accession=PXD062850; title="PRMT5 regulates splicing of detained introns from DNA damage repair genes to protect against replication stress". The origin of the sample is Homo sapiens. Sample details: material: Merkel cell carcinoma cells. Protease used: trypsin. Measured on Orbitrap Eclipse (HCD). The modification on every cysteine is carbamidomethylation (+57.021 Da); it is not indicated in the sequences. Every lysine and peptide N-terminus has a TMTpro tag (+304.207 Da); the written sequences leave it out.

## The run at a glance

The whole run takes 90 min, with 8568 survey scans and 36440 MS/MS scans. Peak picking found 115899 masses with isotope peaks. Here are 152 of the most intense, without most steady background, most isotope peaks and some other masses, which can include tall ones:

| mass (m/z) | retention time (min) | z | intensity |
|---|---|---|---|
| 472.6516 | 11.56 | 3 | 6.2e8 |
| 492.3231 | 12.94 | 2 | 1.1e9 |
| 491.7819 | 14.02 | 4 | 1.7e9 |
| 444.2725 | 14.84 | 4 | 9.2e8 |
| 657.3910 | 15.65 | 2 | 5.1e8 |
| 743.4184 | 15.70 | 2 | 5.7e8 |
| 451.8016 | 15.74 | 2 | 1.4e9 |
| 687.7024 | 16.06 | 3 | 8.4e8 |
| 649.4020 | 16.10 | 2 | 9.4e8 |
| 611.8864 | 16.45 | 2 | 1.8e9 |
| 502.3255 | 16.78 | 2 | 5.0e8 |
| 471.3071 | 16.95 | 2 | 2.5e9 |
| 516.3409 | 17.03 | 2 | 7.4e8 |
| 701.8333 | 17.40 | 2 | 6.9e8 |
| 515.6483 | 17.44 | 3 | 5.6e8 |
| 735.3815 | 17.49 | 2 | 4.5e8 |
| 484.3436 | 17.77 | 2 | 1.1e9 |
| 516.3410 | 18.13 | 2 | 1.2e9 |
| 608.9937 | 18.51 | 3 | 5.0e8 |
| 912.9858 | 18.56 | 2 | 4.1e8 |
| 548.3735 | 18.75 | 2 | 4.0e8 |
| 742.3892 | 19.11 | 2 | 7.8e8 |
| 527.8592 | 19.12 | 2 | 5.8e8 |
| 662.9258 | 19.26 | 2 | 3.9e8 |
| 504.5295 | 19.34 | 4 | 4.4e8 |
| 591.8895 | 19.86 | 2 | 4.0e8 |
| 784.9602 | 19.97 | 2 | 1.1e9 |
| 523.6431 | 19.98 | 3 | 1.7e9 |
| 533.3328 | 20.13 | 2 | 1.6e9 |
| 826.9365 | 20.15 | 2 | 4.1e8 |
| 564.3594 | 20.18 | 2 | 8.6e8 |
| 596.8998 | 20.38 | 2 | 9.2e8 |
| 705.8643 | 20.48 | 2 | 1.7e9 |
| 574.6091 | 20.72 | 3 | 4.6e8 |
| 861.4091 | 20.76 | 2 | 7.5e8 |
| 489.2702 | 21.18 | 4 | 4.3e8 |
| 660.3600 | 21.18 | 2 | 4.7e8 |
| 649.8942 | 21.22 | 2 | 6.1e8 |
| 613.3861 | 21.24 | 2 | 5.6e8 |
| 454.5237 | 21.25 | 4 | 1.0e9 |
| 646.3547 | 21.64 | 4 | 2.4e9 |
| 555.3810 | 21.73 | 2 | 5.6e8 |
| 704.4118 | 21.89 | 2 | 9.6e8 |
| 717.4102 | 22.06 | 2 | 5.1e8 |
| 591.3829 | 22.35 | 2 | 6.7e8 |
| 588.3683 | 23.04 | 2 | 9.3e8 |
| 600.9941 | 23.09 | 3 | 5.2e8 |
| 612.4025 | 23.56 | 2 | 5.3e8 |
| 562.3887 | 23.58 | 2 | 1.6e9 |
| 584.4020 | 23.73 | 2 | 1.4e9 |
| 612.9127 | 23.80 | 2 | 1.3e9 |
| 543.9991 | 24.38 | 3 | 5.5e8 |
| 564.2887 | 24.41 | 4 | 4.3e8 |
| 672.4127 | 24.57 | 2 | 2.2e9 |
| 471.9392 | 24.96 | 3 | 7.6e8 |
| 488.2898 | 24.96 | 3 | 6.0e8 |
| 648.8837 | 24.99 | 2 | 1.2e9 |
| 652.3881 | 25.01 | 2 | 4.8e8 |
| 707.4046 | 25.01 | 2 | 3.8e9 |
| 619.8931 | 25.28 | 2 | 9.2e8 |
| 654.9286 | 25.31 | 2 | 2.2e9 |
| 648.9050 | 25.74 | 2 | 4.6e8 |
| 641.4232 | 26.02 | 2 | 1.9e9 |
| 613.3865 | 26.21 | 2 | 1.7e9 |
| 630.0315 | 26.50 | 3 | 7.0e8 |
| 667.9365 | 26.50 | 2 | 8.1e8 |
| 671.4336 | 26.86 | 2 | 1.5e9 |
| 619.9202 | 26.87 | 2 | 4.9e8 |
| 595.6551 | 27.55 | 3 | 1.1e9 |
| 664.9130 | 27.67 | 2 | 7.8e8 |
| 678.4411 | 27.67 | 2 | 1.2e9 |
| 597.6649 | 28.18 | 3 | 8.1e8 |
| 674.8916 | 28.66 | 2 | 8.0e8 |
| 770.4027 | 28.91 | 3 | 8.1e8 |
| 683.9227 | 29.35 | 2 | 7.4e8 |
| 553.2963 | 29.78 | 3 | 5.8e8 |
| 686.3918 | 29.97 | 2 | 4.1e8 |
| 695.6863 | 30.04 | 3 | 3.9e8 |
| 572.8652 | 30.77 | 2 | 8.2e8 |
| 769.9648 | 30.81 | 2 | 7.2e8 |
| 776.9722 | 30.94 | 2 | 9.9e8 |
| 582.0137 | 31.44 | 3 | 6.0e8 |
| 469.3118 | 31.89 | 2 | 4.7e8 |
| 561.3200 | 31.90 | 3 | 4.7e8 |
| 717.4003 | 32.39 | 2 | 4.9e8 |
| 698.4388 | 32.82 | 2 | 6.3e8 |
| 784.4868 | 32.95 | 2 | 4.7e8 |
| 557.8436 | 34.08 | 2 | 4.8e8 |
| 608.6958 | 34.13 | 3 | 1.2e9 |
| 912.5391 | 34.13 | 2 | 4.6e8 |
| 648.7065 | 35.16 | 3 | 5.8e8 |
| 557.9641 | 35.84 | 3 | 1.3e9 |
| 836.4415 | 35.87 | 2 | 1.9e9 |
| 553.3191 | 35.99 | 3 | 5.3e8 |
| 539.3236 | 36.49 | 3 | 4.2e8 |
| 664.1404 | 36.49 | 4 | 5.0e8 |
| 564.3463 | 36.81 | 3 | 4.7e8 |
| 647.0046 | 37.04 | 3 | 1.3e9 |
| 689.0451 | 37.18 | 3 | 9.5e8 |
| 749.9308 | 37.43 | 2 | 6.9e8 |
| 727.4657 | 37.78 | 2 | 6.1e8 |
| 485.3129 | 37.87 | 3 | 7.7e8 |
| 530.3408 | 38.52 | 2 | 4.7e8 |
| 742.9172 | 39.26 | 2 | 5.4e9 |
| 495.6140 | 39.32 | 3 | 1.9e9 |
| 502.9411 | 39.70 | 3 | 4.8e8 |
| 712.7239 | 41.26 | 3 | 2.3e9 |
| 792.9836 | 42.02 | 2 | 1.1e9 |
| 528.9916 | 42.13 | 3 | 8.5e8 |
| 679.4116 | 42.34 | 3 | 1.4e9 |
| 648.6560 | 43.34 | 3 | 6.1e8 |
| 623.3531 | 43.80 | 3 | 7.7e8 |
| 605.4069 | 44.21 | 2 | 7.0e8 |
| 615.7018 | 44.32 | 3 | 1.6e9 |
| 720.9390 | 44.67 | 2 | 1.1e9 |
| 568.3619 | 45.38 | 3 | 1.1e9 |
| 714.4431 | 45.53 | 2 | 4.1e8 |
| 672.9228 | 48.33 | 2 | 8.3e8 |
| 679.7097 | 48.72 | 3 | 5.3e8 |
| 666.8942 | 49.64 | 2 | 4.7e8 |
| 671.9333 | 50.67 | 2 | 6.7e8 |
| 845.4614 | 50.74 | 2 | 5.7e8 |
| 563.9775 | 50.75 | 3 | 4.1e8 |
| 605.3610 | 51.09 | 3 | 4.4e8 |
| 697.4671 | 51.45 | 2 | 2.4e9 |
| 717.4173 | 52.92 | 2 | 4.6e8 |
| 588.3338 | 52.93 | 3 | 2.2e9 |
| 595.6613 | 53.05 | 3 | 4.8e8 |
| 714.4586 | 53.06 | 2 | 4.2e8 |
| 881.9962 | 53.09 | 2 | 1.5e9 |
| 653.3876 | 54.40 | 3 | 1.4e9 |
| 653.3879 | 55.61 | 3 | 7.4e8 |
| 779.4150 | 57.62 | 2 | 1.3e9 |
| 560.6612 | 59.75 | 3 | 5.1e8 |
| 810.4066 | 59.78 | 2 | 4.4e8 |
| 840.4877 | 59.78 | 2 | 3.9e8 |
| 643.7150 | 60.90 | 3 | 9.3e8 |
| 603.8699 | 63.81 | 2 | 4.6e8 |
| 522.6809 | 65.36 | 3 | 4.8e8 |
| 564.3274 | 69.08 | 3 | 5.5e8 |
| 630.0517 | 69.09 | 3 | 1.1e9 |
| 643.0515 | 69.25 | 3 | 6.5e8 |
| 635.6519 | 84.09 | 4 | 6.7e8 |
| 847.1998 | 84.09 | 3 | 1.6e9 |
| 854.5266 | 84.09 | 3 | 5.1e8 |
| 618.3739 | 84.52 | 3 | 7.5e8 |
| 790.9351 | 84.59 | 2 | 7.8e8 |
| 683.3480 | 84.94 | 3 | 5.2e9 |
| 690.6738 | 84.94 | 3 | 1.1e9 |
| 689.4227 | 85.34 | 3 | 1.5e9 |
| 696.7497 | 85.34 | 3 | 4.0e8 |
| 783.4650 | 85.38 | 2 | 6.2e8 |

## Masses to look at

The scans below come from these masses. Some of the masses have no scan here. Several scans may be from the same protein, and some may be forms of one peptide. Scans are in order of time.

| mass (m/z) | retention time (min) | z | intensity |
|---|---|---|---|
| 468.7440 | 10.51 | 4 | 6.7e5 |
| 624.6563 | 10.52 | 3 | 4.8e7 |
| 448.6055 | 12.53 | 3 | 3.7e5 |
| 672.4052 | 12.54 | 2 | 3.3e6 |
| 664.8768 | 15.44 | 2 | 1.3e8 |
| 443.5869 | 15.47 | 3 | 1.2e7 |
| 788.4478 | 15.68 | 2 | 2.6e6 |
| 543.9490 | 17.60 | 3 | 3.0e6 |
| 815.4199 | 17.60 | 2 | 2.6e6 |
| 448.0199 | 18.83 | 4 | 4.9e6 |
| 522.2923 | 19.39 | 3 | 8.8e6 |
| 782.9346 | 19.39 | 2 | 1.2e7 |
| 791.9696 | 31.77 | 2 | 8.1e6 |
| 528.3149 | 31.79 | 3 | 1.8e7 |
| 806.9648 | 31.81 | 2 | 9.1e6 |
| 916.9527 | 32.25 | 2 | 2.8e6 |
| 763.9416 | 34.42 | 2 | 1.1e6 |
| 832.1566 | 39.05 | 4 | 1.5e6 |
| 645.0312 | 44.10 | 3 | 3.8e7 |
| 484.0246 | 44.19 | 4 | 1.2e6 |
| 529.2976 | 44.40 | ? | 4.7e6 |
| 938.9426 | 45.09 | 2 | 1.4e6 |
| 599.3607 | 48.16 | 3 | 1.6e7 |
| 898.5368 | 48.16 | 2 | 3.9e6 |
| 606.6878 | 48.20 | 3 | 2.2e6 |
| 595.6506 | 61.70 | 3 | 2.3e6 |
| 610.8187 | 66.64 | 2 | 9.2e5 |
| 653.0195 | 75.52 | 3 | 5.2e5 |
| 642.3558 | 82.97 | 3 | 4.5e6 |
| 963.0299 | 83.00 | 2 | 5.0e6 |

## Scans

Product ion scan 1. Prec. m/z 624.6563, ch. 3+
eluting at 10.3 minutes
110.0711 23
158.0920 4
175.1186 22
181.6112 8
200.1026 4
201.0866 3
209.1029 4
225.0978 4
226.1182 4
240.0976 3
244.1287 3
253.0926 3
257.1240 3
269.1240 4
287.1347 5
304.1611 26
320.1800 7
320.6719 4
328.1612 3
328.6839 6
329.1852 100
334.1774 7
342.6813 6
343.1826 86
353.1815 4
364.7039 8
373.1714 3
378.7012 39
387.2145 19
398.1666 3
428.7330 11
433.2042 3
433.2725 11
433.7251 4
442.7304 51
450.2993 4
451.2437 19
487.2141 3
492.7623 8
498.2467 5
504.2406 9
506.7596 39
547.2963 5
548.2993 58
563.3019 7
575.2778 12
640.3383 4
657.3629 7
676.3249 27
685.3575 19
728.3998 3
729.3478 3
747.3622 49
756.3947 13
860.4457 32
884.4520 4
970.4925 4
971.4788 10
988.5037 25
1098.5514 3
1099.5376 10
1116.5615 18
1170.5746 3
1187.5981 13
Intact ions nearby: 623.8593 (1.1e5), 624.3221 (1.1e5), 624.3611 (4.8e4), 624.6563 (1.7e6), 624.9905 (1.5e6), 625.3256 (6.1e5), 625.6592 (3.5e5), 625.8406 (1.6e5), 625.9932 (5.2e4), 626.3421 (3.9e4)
Candidate peptides:
1. QDHAQQLATAAEER: very strong
Protein: Nuclear mitotic apparatus protein 1 (NUMA1, Q14980)
Explained peaks: immonium H 110.0711, y1-NH3 158.0920, y1 175.1186, int AQ 200.1026, int AE 201.0866, int HA 209.1029, int DH-CO 225.0978, int ATA-H2O 226.1182, int ATA 244.1287, int DH 253.0926, int QQ 257.1240, y2-NH3 287.1347, y2 304.1611, int AQQ 328.1612, b3-H2O 2+ 334.1774, b3 2+ 343.1826, int TAAE 373.1714, b4 2+ 378.7012, y3 433.2042, b1 433.2725, b5-H2O 2+ 433.7251, b5 2+ 442.7304, y4-NH3 487.2141, b6-NH3 2+ 498.2467, y4 504.2406, b6 2+ 506.7596, b2 548.2993, b7 2+ 563.3019, y5 575.2778, b9-H2O 2+ 640.3383, a3 657.3629, y6 676.3249, b3 685.3575, a4 728.3998, y7-H2O 729.3478, y7 747.3622, b4 756.3947, y8 860.4457, b5 884.4520, y9-H2O 970.4925, y9-NH3 971.4788, y9 988.5037, y10-H2O 1098.5514, y10-NH3 1099.5376, y10 1116.5615, y11-NH3 1170.5746, y11 1187.5981

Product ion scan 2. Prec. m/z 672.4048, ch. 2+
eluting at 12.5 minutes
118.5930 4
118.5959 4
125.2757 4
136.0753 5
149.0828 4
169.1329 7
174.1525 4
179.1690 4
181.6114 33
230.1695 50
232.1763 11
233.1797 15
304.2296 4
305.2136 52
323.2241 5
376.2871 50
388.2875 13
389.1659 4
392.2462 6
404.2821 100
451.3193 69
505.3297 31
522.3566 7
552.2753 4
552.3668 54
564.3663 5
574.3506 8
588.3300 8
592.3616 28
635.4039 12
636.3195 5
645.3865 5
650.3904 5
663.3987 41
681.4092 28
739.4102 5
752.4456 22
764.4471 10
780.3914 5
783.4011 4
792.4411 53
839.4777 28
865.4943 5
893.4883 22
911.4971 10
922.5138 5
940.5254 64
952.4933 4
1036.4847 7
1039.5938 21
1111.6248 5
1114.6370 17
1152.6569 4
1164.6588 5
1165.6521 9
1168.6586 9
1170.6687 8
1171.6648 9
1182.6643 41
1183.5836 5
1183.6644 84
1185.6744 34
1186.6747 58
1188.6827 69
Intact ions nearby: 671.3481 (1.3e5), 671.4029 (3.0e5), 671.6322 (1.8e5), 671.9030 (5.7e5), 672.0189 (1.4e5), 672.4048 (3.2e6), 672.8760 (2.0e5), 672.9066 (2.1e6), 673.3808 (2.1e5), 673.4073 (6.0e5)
Candidate peptides:
1. VTSAETK: very strong
Protein: E3 ubiquitin-protein ligase BRE1B (RNF40, O75150)
Explained peaks: cleaved tag 305.2136, a1 376.2871, int TSAE 389.1659, b1 404.2821, y1 451.3193, b2 505.3297, y2 552.3668, a3 564.3663, b3-H2O 574.3506, b3 592.3616, a4 635.4039, b4-H2O 645.3865, b4 663.3987, y3 681.4092, y4 752.4456, a5 764.4471, b5 792.4411, y5 839.4777, a6 865.4943, b6 893.4883, y6-H2O 922.5138, y6 940.5254

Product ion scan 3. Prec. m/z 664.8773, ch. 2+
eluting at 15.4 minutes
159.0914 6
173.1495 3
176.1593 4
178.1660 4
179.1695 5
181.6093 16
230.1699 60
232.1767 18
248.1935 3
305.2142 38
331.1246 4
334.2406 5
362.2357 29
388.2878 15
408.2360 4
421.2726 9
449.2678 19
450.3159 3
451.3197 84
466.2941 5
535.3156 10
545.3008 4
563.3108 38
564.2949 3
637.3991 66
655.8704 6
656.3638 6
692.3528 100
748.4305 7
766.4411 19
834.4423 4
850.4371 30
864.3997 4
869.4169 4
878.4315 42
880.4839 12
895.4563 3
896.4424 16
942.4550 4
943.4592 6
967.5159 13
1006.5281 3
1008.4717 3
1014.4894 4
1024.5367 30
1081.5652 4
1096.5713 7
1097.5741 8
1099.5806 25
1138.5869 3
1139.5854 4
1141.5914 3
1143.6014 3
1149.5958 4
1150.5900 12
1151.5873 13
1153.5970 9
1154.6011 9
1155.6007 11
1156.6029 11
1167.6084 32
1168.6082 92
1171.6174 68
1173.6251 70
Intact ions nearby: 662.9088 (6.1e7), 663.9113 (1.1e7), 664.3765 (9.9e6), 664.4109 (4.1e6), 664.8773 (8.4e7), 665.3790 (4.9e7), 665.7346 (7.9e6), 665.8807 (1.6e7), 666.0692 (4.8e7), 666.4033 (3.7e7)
Candidate peptides:
1. GSGGEWK: very strong
Protein: Neuroblast differentiation-associated protein AHNAK (AHNAK, Q09666)
Explained peaks: immonium W 159.0914, cleaved tag 305.2142, int SGGE 331.1246, a1 334.2406, b1 362.2357, a2 421.2726, b2 449.2678, y1 451.3197, a4 535.3156, b4-H2O 545.3008, b4 563.3108, y2 637.3991, parent-H2O 2+ 655.8704, parent-NH3 2+ 656.3638, b5 692.3528, y3-H2O 748.4305, y3 766.4411, a6 850.4371, b6 878.4315, y5 880.4839, y6 967.5159

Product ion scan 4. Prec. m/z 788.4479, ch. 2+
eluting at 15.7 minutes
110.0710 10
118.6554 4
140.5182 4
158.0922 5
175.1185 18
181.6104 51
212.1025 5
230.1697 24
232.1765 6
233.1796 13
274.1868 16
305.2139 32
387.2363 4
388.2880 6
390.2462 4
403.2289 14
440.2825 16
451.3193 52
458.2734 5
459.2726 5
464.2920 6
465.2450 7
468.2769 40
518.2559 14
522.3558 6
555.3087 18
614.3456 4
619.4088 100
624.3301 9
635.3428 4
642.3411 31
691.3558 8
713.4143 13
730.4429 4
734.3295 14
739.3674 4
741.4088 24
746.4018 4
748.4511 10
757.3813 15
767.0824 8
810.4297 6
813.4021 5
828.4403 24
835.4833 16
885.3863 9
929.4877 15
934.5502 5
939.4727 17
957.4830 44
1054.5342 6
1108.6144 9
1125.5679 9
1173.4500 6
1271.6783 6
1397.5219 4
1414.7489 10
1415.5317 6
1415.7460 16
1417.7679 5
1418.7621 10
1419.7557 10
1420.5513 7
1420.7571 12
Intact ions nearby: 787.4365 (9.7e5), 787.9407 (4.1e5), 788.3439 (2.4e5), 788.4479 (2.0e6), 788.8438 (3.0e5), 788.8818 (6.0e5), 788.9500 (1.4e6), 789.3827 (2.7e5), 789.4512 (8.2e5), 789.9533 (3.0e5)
Candidate peptides:
1. YSSVSEPAK: very strong
Protein: Phospholipase A-2-activating protein (PLAA, Q9Y263)
Explained peaks: cleaved tag 305.2139, a1 440.2825, y1 451.3193, b1 468.2769, y2 522.3558, b2 555.3087, a3 614.3456, y3 619.4088, b3-H2O 624.3301, b3 642.3411, a4 713.4143, y4-H2O 730.4429, b4 741.4088, y4 748.4511, b5-H2O 810.4297, b5 828.4403, y5 835.4833, a6 929.4877, y6 934.5502, b6-H2O 939.4727, b6 957.4830, b7 1054.5342, y8 1108.6144, b8 1125.5679

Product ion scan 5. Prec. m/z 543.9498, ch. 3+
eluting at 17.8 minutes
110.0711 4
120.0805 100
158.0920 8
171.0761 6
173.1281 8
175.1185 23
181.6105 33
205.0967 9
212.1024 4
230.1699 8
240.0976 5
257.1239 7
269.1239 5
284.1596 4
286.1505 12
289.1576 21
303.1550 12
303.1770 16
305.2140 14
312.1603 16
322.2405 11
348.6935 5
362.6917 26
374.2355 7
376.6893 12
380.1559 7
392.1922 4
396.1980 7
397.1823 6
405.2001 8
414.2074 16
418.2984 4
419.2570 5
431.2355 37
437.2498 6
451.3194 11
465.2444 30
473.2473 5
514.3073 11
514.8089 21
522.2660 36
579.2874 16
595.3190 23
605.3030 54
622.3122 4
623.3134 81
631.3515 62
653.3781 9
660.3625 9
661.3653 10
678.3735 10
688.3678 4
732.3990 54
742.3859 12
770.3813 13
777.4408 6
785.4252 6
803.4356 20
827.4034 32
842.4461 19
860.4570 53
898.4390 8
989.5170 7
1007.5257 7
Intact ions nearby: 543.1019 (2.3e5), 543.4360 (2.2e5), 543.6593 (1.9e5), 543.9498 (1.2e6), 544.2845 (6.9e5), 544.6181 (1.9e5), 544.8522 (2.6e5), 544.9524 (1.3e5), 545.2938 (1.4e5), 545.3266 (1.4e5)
Candidate peptides:
1. CGTFGATSLQQR: very strong
Protein: Dynein axonemal assembly factor 10 (DNAAF10, Q96MX6)
Explained peaks: immonium F 120.0805, y1-NH3 158.0920, y1 175.1185, int FG 205.0967, int QQ 257.1239, y2-NH3 286.1505, y2 303.1770, cleaved tag 305.2140, y3-NH3 414.2074, y3 431.2355, a1 437.2498, b1 465.2444, b2 522.2660, a3 595.3190, b3-H2O 605.3030, b3 623.3134, y5 631.3515, y6 732.3990, a4 742.3859, b4 770.3813, y7-H2O 785.4252, y7 803.4356, b5 827.4034, y8-H2O 842.4461, y8 860.4570, b6 898.4390, y9-H2O 989.5170, y9 1007.5257

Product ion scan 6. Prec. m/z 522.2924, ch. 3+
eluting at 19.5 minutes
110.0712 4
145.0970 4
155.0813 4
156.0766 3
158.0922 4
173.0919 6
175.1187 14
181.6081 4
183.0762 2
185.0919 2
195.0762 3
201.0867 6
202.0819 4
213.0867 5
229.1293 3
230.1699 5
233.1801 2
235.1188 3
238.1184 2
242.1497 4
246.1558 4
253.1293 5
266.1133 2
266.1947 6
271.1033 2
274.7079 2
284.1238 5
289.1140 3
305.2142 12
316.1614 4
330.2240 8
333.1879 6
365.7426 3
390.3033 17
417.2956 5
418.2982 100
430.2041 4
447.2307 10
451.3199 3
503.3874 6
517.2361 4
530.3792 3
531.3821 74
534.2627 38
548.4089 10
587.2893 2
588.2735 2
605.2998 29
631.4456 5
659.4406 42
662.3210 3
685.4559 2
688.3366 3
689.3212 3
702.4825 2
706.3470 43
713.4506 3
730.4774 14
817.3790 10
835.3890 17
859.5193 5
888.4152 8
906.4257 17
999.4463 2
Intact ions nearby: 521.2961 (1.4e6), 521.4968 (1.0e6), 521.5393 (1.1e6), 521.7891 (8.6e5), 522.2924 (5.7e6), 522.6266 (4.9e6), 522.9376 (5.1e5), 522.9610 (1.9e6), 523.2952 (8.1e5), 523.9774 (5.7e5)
Candidate peptides:
1. LLQAETASNSAR: very strong
Protein: Nuclear mitotic apparatus protein 1 (NUMA1, Q14980)
Explained peaks: int TA-CO 145.0970, int TA-H2O 155.0813, y1-NH3 158.0922, int TA 173.0919, y1 175.1187, int AE-H2O 183.0762, int AE 201.0867, int SN 202.0819, y2-NH3 229.1293, int LQ 242.1497, y2 246.1558, int SNS-H2O 271.1033, int SNS 289.1140, cleaved tag 305.2142, y3-NH3 316.1614, y3 333.1879, a1 390.3033, b1 418.2982, y4-NH3 430.2041, y4 447.2307, a2 503.3874, y5-NH3 517.2361, b2 531.3821, y5 534.2627, y6-H2O 587.2893, y6-NH3 588.2735, y6 605.2998, a3 631.4456, b3 659.4406, y7-H2O 688.3366, y7-NH3 689.3212, a4 702.4825, y7 706.3470, b4-NH3 713.4506, b4 730.4774, y8-H2O 817.3790, y8 835.3890, b5 859.5193, y9-H2O 888.4152, y9 906.4257

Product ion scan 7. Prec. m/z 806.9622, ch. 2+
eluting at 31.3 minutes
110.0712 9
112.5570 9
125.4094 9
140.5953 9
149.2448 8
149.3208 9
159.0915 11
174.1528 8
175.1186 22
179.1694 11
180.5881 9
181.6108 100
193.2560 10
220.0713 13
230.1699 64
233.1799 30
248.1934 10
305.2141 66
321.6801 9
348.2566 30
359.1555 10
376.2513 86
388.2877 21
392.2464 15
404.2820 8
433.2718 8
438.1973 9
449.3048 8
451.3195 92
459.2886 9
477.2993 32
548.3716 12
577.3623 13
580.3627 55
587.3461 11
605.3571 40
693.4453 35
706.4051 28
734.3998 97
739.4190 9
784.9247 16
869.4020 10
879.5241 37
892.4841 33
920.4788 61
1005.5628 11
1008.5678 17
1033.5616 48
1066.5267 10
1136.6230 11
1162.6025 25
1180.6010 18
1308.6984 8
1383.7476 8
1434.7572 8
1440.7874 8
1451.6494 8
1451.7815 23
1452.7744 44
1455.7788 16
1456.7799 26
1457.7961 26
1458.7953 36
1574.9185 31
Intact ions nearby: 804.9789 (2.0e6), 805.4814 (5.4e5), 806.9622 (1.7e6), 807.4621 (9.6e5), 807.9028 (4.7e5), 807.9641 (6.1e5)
Candidate peptides:
1. ATQEWLEK: very strong
Protein: Nuclear mitotic apparatus protein 1 (NUMA1, Q14980)
Explained peaks: immonium W 159.0915, cleaved tag 305.2141, a1 348.2566, int TQE 359.1555, b1 376.2513, a2 449.3048, y1 451.3195, b2-H2O 459.2886, b2 477.2993, a3 577.3623, y2 580.3627, b3-H2O 587.3461, b3 605.3571, y3 693.4453, a4 706.4051, b4 734.3998, y4 879.5241, a5 892.4841, b5 920.4788, a6 1005.5628, y5 1008.5678, b6 1033.5616, y6 1136.6230, b7 1162.6025

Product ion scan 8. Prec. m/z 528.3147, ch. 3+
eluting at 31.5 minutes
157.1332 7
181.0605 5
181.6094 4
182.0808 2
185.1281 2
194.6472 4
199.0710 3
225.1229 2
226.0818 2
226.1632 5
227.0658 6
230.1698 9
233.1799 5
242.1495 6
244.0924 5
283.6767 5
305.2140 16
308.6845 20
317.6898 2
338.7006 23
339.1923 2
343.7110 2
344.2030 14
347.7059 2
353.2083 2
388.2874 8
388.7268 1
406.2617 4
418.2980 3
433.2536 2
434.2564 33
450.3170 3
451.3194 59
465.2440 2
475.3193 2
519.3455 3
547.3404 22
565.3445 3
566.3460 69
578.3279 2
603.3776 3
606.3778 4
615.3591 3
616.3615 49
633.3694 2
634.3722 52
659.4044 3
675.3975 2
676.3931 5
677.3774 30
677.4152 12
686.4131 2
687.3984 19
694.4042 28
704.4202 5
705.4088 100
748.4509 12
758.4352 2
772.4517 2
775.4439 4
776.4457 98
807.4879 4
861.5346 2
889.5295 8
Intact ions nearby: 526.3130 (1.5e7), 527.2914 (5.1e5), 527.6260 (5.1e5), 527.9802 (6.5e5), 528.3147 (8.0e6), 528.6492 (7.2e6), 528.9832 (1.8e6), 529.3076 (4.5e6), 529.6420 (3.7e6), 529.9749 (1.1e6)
Candidate peptides:
1. ELSAALQDK: very strong
Protein: Nuclear mitotic apparatus protein 1 (NUMA1, Q14980)
Explained peaks: int AL-CO 157.1332, int AL 185.1281, y1 2+ 226.1632, int LQ 242.1495, int QD 244.0924, y2 2+ 283.6767, cleaved tag 305.2140, y3-H2O 2+ 338.7006, y3-NH3 2+ 339.1923, y3 2+ 347.7059, a1 406.2617, b1 434.2564, y1 451.3194, a2 519.3455, b2 547.3404, y2 566.3460, a3 606.3778, b3-H2O 616.3615, b3 634.3722, y3-H2O 676.3931, y3-NH3 677.3774, a4 677.4152, b4-H2O 687.3984, y3 694.4042, b4 705.4088, a5 748.4509, b5-H2O 758.4352, b5 776.4457, y4 807.4879, a6 861.5346, b6 889.5295

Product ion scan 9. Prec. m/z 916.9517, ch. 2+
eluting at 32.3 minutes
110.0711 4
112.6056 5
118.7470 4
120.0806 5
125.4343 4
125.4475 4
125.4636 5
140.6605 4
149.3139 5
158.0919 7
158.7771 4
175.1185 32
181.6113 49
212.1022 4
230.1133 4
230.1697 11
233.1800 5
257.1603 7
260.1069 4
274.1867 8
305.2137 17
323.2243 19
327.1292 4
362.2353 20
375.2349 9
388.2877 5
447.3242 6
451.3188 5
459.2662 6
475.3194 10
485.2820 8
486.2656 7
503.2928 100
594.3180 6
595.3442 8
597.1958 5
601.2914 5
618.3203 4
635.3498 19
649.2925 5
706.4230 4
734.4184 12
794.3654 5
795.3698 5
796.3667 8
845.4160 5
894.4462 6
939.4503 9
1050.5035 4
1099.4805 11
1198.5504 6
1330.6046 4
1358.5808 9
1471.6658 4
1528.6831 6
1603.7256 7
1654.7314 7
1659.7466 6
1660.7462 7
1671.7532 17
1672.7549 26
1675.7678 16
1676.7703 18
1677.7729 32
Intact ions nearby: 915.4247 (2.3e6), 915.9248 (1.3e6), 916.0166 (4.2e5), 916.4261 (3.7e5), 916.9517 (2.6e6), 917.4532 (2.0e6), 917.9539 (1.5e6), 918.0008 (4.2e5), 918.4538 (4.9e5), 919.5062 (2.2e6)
Candidate peptides:
1. GLCVCSSFDQTVR: very strong
Protein: Dynein axonemal assembly factor 10 (DNAAF10, Q96MX6)
Explained peaks: immonium F 120.0806, y1-NH3 158.0919, y1 175.1185, int QT-H2O 212.1022, int QT 230.1133, y2-NH3 257.1603, int CV 260.1069, y2 274.1867, cleaved tag 305.2137, b1 362.2353, y3 375.2349, a2 447.3242, b2 475.3194, y4-H2O 485.2820, y4-NH3 486.2656, y4 503.2928, y5-NH3 601.2914, y5 618.3203, b3 635.3498, a4 706.4230, b4 734.4184, b5 894.4462, y8 939.4503, b7-H2O 1050.5035, y9 1099.4805, y10 1198.5504, b9 1330.6046, y11 1358.5808, y12 1471.6658

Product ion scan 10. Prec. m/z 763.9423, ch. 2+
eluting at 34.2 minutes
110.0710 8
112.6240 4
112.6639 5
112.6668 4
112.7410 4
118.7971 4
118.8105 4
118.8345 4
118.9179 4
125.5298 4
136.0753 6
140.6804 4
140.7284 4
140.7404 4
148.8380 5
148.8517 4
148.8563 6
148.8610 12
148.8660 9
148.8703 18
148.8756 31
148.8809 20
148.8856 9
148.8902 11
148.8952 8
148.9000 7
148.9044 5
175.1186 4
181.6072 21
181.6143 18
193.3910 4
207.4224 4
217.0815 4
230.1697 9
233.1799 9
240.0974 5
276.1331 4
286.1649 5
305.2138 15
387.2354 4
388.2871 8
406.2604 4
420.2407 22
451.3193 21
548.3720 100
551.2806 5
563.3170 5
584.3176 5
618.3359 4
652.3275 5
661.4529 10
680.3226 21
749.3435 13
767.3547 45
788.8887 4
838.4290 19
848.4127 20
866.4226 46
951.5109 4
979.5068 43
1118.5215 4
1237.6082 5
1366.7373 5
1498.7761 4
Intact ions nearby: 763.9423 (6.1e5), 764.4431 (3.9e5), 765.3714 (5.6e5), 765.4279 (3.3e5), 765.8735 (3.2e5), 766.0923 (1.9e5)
Candidate peptides:
1. DMESVIPK: very strong
Protein: Oxysterol-binding protein-related protein 1 (OSBPL1A, Q9BXW6)
Explained peaks: int ES 217.0815, cleaved tag 305.2138, b1 420.2407, y1 451.3193, y2 548.3720, b2 551.2806, a3 652.3275, y3 661.4529, b3 680.3226, b4-H2O 749.3435, b4 767.3547, a5 838.4290, b5-H2O 848.4127, b5 866.4226, a6 951.5109, b6 979.5068

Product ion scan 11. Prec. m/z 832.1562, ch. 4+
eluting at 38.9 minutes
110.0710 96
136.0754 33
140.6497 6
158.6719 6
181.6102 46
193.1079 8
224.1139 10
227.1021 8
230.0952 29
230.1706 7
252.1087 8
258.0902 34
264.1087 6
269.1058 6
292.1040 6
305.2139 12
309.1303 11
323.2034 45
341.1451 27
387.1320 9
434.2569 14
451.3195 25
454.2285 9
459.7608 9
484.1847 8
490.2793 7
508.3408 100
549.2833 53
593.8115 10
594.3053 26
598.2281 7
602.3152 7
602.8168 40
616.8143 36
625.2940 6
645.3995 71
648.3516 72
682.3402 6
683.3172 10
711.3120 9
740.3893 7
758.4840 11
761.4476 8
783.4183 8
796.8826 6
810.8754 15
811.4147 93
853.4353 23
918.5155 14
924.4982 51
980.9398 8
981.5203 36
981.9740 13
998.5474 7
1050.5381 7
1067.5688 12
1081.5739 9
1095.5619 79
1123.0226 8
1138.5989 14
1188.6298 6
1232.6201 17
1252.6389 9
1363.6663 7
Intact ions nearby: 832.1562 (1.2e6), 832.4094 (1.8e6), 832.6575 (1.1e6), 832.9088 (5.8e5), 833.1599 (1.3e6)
Candidate peptides:
1. EDVYIGNHMPCPENLNGYCIHGK: very strong
Protein: Tomoregulin-1 (TMEFF1, Q8IYR6)
Explained peaks: immonium H 110.0710, immonium Y 136.0754, int NH-CO 224.1139, int PE 227.1021, int PC-CO 230.0952, int NH 252.1087, int PC 258.0902, int HM 269.1058, cleaved tag 305.2139, int GNH 309.1303, y3 2+ 323.2034, int PEN 341.1451, int CPE 387.1320, b1 434.2569, y1 451.3195, int PENL 454.2285, y5 2+ 459.7608, int PCPE 484.1847, y2 508.3408, b2 549.2833, int PCPEN 598.2281, b8 2+ 616.8143, int PENLNG 625.2940, y3 645.3995, b3 648.3516, b9 2+ 682.3402, int PCPENL 711.3120, y10 2+ 740.3893, y4 758.4840, a4 783.4183, b11 2+ 810.8754, b4 811.4147, y12 2+ 853.4353, y5 918.5155, b5 924.4982, b14 2+ 980.9398, b6 981.5203, y14 2+ 981.9740, a7 1067.5688, y6 1081.5739, b7 1095.5619, b17 2+ 1123.0226, y7 1138.5989, b8 1232.6201, y8 1252.6389, b9 1363.6663

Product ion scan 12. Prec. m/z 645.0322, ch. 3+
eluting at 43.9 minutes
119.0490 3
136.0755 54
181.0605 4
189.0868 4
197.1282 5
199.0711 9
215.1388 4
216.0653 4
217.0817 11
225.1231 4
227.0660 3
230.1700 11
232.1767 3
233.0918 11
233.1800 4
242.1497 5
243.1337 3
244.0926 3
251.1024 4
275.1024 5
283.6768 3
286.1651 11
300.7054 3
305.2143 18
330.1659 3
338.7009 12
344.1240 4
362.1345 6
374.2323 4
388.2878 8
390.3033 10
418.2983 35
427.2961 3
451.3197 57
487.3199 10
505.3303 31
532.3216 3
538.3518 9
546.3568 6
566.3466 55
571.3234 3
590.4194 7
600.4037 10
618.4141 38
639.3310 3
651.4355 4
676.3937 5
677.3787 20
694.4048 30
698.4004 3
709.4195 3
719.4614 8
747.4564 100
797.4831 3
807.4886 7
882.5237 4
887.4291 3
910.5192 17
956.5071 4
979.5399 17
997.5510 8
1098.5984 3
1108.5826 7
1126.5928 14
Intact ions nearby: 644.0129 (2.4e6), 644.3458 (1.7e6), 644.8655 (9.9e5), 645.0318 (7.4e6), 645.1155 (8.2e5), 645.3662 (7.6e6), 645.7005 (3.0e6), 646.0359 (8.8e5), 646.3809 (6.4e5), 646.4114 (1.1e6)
Candidate peptides:
1. ISLEYSELQDK: very strong
Protein: E3 ubiquitin-protein ligase BRE1B (RNF40, O75150)
Explained peaks: immonium Y 136.0755, int SE-CO 189.0868, int SE-H2O 199.0711, int LE-CO 215.1388, int SE 217.0817, int LE-H2O 225.1231, int YS-H2O 233.0918, int LQ 242.1497, int LE 243.1337, int QD 244.0926, int YS 251.1024, y2 2+ 283.6768, cleaved tag 305.2143, int SLE 330.1659, y3-H2O 2+ 338.7009, a1 390.3033, b1 418.2983, y1 451.3197, b2-H2O 487.3199, b2 505.3303, y2 566.3466, a3 590.4194, b3-H2O 600.4037, b3 618.4141, y3-H2O 676.3937, y3-NH3 677.3787, y3 694.4048, a4 719.4614, b4 747.4564, y4 807.4886, a5 882.5237, b5 910.5192, b6-H2O 979.5399, b6 997.5510, a7 1098.5984, b7-H2O 1108.5826, b7 1126.5928

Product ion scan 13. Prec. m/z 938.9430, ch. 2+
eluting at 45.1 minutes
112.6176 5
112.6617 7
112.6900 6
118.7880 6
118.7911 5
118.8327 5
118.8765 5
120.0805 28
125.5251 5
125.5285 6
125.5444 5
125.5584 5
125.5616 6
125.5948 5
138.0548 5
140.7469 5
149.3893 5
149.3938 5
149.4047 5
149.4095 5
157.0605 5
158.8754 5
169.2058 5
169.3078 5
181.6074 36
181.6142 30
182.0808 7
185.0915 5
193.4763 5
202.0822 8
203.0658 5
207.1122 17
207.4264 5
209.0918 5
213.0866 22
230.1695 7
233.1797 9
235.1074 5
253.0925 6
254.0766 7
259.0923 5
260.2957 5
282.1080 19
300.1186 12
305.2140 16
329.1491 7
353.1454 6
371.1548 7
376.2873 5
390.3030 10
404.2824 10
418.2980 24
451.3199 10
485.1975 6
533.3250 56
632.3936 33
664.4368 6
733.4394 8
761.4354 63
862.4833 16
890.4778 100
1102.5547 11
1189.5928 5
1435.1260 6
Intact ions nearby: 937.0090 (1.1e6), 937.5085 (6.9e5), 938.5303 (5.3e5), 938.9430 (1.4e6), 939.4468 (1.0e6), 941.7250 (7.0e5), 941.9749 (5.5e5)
Candidate peptides:
1. LDVEEPDSANSSFY: very strong
Protein: Nuclear mitotic apparatus protein 1 (NUMA1, Q14980)
Explained peaks: immonium F 120.0805, y1 182.0808, int PD-CO 185.0915, int NS 202.0822, int DS 203.0658, int SF-CO 207.1122, int PD 213.0866, int SF 235.1074, int EE 259.0923, int PDS-H2O 282.1080, int PDS 300.1186, cleaved tag 305.2140, y2 329.1491, int PDSA 371.1548, a1 390.3030, b1 418.2980, y4-H2O 485.1975, b2 533.3250, b3 632.3936, a4 733.4394, b4 761.4354, a5 862.4833, b5 890.4778, b7 1102.5547, b8 1189.5928

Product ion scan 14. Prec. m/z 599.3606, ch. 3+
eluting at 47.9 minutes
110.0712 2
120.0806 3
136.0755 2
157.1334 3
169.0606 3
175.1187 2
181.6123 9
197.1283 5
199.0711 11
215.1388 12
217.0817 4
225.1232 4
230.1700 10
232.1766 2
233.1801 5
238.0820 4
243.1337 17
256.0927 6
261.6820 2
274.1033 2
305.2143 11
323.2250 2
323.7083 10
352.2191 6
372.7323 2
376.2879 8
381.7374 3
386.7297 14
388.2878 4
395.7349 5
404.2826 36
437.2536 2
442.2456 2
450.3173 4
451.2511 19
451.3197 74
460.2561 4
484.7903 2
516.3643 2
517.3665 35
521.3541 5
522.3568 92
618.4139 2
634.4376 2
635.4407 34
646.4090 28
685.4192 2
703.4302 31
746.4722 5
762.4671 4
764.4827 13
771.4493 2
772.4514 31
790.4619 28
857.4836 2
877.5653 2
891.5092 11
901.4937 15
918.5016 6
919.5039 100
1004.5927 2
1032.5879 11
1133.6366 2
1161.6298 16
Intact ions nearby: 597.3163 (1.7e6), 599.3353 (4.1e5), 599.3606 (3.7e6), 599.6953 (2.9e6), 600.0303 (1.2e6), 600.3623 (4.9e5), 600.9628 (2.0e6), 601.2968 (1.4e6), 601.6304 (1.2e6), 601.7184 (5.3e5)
Candidate peptides:
1. VLEGSELELAK: very strong
Protein: Nuclear mitotic apparatus protein 1 (NUMA1, Q14980)
Explained peaks: int SE-H2O 199.0711, int LE-CO 215.1388, int SE 217.0817, int LE-H2O 225.1232, int LE 243.1337, int EGS-H2O 256.0927, y2 2+ 261.6820, int EGS 274.1033, cleaved tag 305.2143, a1 376.2879, b1 404.2826, y1 451.3197, b2 517.3665, y2 522.3568, a3 618.4139, y3 635.4407, b3 646.4090, b4-H2O 685.4192, b4 703.4302, y4-H2O 746.4722, a5 762.4671, y4 764.4827, b5-H2O 772.4514, b5 790.4619, y5 877.5653, a6 891.5092, b6-H2O 901.4937, b6 919.5039, a7 1004.5927, b7 1032.5879, y8-NH3 1133.6366, b8 1161.6298

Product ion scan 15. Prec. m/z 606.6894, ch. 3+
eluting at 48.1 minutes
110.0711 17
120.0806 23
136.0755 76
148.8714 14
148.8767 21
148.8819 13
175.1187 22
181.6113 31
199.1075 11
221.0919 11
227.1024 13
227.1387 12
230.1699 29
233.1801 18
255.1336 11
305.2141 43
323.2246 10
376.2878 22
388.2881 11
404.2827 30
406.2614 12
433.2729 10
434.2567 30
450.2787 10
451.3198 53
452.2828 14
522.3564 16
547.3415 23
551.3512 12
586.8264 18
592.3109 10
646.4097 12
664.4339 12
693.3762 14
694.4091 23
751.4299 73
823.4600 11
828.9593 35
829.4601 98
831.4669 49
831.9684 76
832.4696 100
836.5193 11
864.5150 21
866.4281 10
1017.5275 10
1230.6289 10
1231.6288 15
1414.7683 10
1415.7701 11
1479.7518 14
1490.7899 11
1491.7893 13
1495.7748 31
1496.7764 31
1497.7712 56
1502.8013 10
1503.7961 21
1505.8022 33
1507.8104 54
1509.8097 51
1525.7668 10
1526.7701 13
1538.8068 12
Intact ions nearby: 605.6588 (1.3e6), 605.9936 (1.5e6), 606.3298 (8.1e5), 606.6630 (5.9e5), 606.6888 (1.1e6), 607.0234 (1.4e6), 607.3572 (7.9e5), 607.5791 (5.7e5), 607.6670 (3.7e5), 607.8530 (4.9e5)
Candidate peptides:
1. VLEGSELELAK + a sodium ion in place of a proton (+21.982 Da) (site open): very weak
Protein: Nuclear mitotic apparatus protein 1 (NUMA1, Q14980), if the peptide is right
Explained peaks: cleaved tag 305.2141, a1 376.2878, b1 404.2827, y5 2+ 450.2787, y1 451.3198, y2 522.3564, y8 2+ 586.8264, b3 646.4097, y10 1414.7683, y10 iso1 1415.7701

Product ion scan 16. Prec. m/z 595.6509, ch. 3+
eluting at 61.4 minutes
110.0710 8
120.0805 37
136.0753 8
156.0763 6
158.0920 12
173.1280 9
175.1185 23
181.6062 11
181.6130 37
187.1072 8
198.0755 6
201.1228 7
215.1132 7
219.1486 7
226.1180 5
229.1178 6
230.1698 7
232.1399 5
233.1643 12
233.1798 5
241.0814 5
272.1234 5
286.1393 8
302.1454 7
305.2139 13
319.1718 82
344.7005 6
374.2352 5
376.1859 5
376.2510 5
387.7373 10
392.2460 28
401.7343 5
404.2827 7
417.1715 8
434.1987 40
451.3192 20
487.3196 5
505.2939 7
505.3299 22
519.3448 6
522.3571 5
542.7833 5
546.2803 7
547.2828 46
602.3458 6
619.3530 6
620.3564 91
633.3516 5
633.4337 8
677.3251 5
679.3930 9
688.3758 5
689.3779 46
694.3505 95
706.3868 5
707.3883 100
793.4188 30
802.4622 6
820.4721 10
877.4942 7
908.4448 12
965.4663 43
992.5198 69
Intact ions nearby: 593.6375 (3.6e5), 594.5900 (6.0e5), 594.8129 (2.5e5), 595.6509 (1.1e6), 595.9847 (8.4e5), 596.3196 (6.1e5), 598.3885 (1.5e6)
Candidate peptides:
1. SLDSLGDVFLDSGR: very strong
Protein: Nuclear mitotic apparatus protein 1 (NUMA1, Q14980)
Explained peaks: immonium F 120.0805, y1-NH3 158.0920, int SL-CO 173.1280, y1 175.1185, int SL 201.1228, y2-NH3 215.1132, int LD 229.1178, y2 232.1399, int GDV 272.1234, int LGD 286.1393, y3-NH3 302.1454, cleaved tag 305.2139, y3 319.1718, int FLD 376.1859, b1 392.2460, y4-NH3 417.1715, y4 434.1987, b2-H2O 487.3196, b2 505.3299, y5 547.2828, b3-H2O 602.3458, b3 620.3564, y6-NH3 677.3251, a4 679.3930, b4-H2O 689.3779, y6 694.3505, b4 707.3883, y7 793.4188, b5-H2O 802.4622, b5 820.4721, b6 877.4942, y8 908.4448, y9 965.4663, b7 992.5198

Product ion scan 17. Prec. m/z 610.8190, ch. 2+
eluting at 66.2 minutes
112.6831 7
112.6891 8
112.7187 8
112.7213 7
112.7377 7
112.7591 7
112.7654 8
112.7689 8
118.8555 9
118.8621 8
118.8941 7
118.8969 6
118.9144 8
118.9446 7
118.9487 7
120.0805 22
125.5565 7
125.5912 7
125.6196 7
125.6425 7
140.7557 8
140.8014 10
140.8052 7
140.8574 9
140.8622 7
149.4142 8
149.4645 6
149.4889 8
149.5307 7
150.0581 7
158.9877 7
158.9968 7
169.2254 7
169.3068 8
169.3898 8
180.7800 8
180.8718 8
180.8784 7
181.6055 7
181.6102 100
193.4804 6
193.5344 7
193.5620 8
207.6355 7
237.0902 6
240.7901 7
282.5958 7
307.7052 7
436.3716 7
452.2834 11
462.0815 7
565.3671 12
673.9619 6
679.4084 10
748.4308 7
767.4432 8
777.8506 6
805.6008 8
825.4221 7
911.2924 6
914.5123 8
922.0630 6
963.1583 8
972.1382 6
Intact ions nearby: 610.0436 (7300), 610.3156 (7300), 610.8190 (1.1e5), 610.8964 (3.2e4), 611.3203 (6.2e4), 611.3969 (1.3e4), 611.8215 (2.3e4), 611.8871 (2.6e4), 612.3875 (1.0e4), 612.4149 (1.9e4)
Candidate peptides:
1. FLNSFASM: very weak
Protein: NADH dehydrogenase [ubiquinone] 1 alpha subcomplex subunit 9, mitochondrial (NDUFA9, Q16795), if the peptide is right
Explained peaks: immonium F 120.0805, y1 150.0581, y2 237.0902, b1 452.2834, b2 565.3671, b3 679.4084, b4-H2O 748.4308

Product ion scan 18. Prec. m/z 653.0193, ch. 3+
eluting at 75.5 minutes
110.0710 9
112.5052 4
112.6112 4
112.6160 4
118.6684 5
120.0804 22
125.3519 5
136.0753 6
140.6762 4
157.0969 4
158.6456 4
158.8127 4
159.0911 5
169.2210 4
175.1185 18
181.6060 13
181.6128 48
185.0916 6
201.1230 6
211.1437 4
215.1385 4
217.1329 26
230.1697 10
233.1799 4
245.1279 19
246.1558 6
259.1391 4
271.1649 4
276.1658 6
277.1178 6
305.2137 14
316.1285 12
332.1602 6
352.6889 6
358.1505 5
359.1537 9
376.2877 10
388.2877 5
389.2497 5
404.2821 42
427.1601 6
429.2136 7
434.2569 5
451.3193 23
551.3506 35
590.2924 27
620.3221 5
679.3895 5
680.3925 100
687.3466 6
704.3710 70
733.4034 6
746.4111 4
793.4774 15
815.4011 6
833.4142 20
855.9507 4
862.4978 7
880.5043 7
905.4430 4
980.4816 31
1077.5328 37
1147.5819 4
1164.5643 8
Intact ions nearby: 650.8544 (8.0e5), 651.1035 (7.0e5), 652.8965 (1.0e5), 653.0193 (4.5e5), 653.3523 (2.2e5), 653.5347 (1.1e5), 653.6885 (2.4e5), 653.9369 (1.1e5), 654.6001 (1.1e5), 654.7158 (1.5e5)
Candidate peptides:
1. VFEISPFEPW[Dioxidation]ITR: strong
Protein: NADH dehydrogenase [ubiquinone] 1 alpha subcomplex subunit 9, mitochondrial (NDUFA9, Q16795)
Explained peaks: immonium F 120.0804, int SP-CO 157.0969, immonium W 159.0911, y1 175.1185, int SP 185.0916, int IS 201.1230, int IT 215.1385, int PF-CO 217.1329, int PF 245.1279, y2-NH3 259.1391, y2 276.1658, int FE 277.1178, cleaved tag 305.2137, int PW[Dioxidation] 316.1285, int W[Dioxidation]I 332.1602, y5 2+ 352.6889, a1 376.2877, y3 389.2497, b1 404.2821, int PW[Dioxidation]I 429.2136, b2 551.3506, y4-NH3 590.2924, b3 680.3925, y5-NH3 687.3466, y5 704.3710, b4 793.4774, y6-H2O 815.4011, y6 833.4142, b5-H2O 862.4978, b5 880.5043, y7 980.4816, y8 1077.5328, y9 1164.5643

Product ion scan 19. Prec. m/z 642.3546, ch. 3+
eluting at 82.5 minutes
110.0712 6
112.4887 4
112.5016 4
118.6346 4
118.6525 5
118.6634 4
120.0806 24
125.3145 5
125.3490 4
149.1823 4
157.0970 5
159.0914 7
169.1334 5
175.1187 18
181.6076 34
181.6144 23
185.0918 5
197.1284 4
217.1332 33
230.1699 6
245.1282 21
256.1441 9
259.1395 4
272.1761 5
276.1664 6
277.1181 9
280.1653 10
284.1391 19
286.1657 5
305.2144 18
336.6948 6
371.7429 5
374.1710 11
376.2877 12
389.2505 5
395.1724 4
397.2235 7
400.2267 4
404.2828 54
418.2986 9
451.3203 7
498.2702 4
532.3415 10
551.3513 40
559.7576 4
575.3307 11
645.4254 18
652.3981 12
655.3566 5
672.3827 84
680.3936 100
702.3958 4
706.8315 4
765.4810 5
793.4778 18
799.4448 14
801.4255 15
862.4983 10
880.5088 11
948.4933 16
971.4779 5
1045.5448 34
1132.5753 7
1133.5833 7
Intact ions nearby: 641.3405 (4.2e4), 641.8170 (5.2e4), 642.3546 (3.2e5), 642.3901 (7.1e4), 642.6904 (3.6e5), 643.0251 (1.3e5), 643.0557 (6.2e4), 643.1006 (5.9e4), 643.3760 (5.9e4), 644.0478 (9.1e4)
Relative to scan 18, the neutral mass is about 31.99 Da lighter. Shared peaks include that scan's b1, b2, b3, b4, b5, y1, y2 and y3. Shifted by that mass, divided by the ion's charge: that scan's y5 to 672.3827, y5 2+ to 336.6948, y6 to 801.4255, y7 to 948.4933, y8 to 1045.5448.
Candidate peptides:
1. VFEISPFEPWITR: very strong
Protein: NADH dehydrogenase [ubiquinone] 1 alpha subcomplex subunit 9, mitochondrial (NDUFA9, Q16795)
Explained peaks: immonium F 120.0806, int SP-CO 157.0970, immonium W 159.0914, y1 175.1187, int SP 185.0918, int PF-CO 217.1332, int PF 245.1282, int PW-CO 256.1441, y2-NH3 259.1395, y2 276.1664, int FE 277.1181, int PW 284.1391, cleaved tag 305.2144, y5 2+ 336.6948, int PFE 374.1710, a1 376.2877, y3 389.2505, int PWI 397.2235, b1 404.2828, int PWIT 498.2702, b2 551.3513, y4 575.3307, a3 652.3981, y5-NH3 655.3566, y5 672.3827, b3 680.3936, a4 765.4810, b4 793.4778, y6 801.4255, b5-H2O 862.4983, b5 880.5088, y7 948.4933, y8 1045.5448, y9 1132.5753, y9 iso1 1133.5833

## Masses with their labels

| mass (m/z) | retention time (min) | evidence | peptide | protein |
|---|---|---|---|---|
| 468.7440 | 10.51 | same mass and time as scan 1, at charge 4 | QDHAQQLATAAEER | NUMA1 |
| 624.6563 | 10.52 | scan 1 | QDHAQQLATAAEER | NUMA1 |
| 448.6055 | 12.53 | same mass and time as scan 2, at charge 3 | VTSAETK | RNF40 |
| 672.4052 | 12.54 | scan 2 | VTSAETK | RNF40 |
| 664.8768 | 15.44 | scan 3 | GSGGEWK | AHNAK |
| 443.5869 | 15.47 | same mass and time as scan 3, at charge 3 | GSGGEWK | AHNAK |
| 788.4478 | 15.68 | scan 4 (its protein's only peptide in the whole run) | YSSVSEPAK | PLAA (rests on one peptide) |
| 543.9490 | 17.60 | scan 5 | CGTFGATSLQQR | DNAAF10 |
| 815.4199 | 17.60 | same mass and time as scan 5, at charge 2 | CGTFGATSLQQR | DNAAF10 |
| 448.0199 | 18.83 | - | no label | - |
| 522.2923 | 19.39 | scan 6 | LLQAETASNSAR | NUMA1 |
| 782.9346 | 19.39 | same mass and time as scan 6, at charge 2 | LLQAETASNSAR | NUMA1 |
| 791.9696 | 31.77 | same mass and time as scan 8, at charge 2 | ELSAALQDK | NUMA1 |
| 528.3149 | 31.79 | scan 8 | ELSAALQDK | NUMA1 |
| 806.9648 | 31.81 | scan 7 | ATQEWLEK | NUMA1 |
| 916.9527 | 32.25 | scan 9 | GLCVCSSFDQTVR | DNAAF10 |
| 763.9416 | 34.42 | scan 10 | DMESVIPK | OSBPL1A |
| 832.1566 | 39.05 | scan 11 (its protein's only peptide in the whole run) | EDVYIGNHMPCPENLNGYCIHGK | TMEFF1 (rests on one peptide) |
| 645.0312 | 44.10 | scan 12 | ISLEYSELQDK | RNF40 |
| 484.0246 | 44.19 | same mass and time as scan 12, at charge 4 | ISLEYSELQDK | RNF40 |
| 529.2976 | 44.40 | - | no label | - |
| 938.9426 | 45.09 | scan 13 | LDVEEPDSANSSFY | NUMA1 |
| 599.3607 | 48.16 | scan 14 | VLEGSELELAK | NUMA1 |
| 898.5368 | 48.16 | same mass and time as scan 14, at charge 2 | VLEGSELELAK | NUMA1 |
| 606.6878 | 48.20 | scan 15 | VLEGSELELAK + a sodium ion in place of a proton (+21.982 Da) (site open) (only a guess) | NUMA1, if the peptide is right |
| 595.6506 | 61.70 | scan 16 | SLDSLGDVFLDSGR | NUMA1 |
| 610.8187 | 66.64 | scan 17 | FLNSFASM (only a guess) | NDUFA9, if the peptide is right |
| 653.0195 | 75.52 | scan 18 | VFEISPFEPW[Dioxidation]ITR | NDUFA9 |
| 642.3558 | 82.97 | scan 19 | VFEISPFEPWITR | NDUFA9 |
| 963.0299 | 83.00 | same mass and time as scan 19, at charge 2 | VFEISPFEPWITR | NDUFA9 |

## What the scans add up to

- Scans 1, 6, 7, 8, 13, 14 and 16: 7 peptides of Nuclear mitotic apparatus protein 1 (NUMA1, Q14980). These scans cover residues 87-97, 351-358, 365-373, 579-592, 1271-1282, 1789-1802 and 1823-1836 of its 2115 residues. Scan 15 may belong here too.
- Scans 2 and 12: 2 peptides of E3 ubiquitin-protein ligase BRE1B (RNF40, O75150). These scans cover residues 254-271 of its 1001 residues.
- Scans 5 and 9: 2 peptides of Dynein axonemal assembly factor 10 (DNAAF10, Q96MX6). These scans cover residues 70-81 and 335-347 of its 357 residues.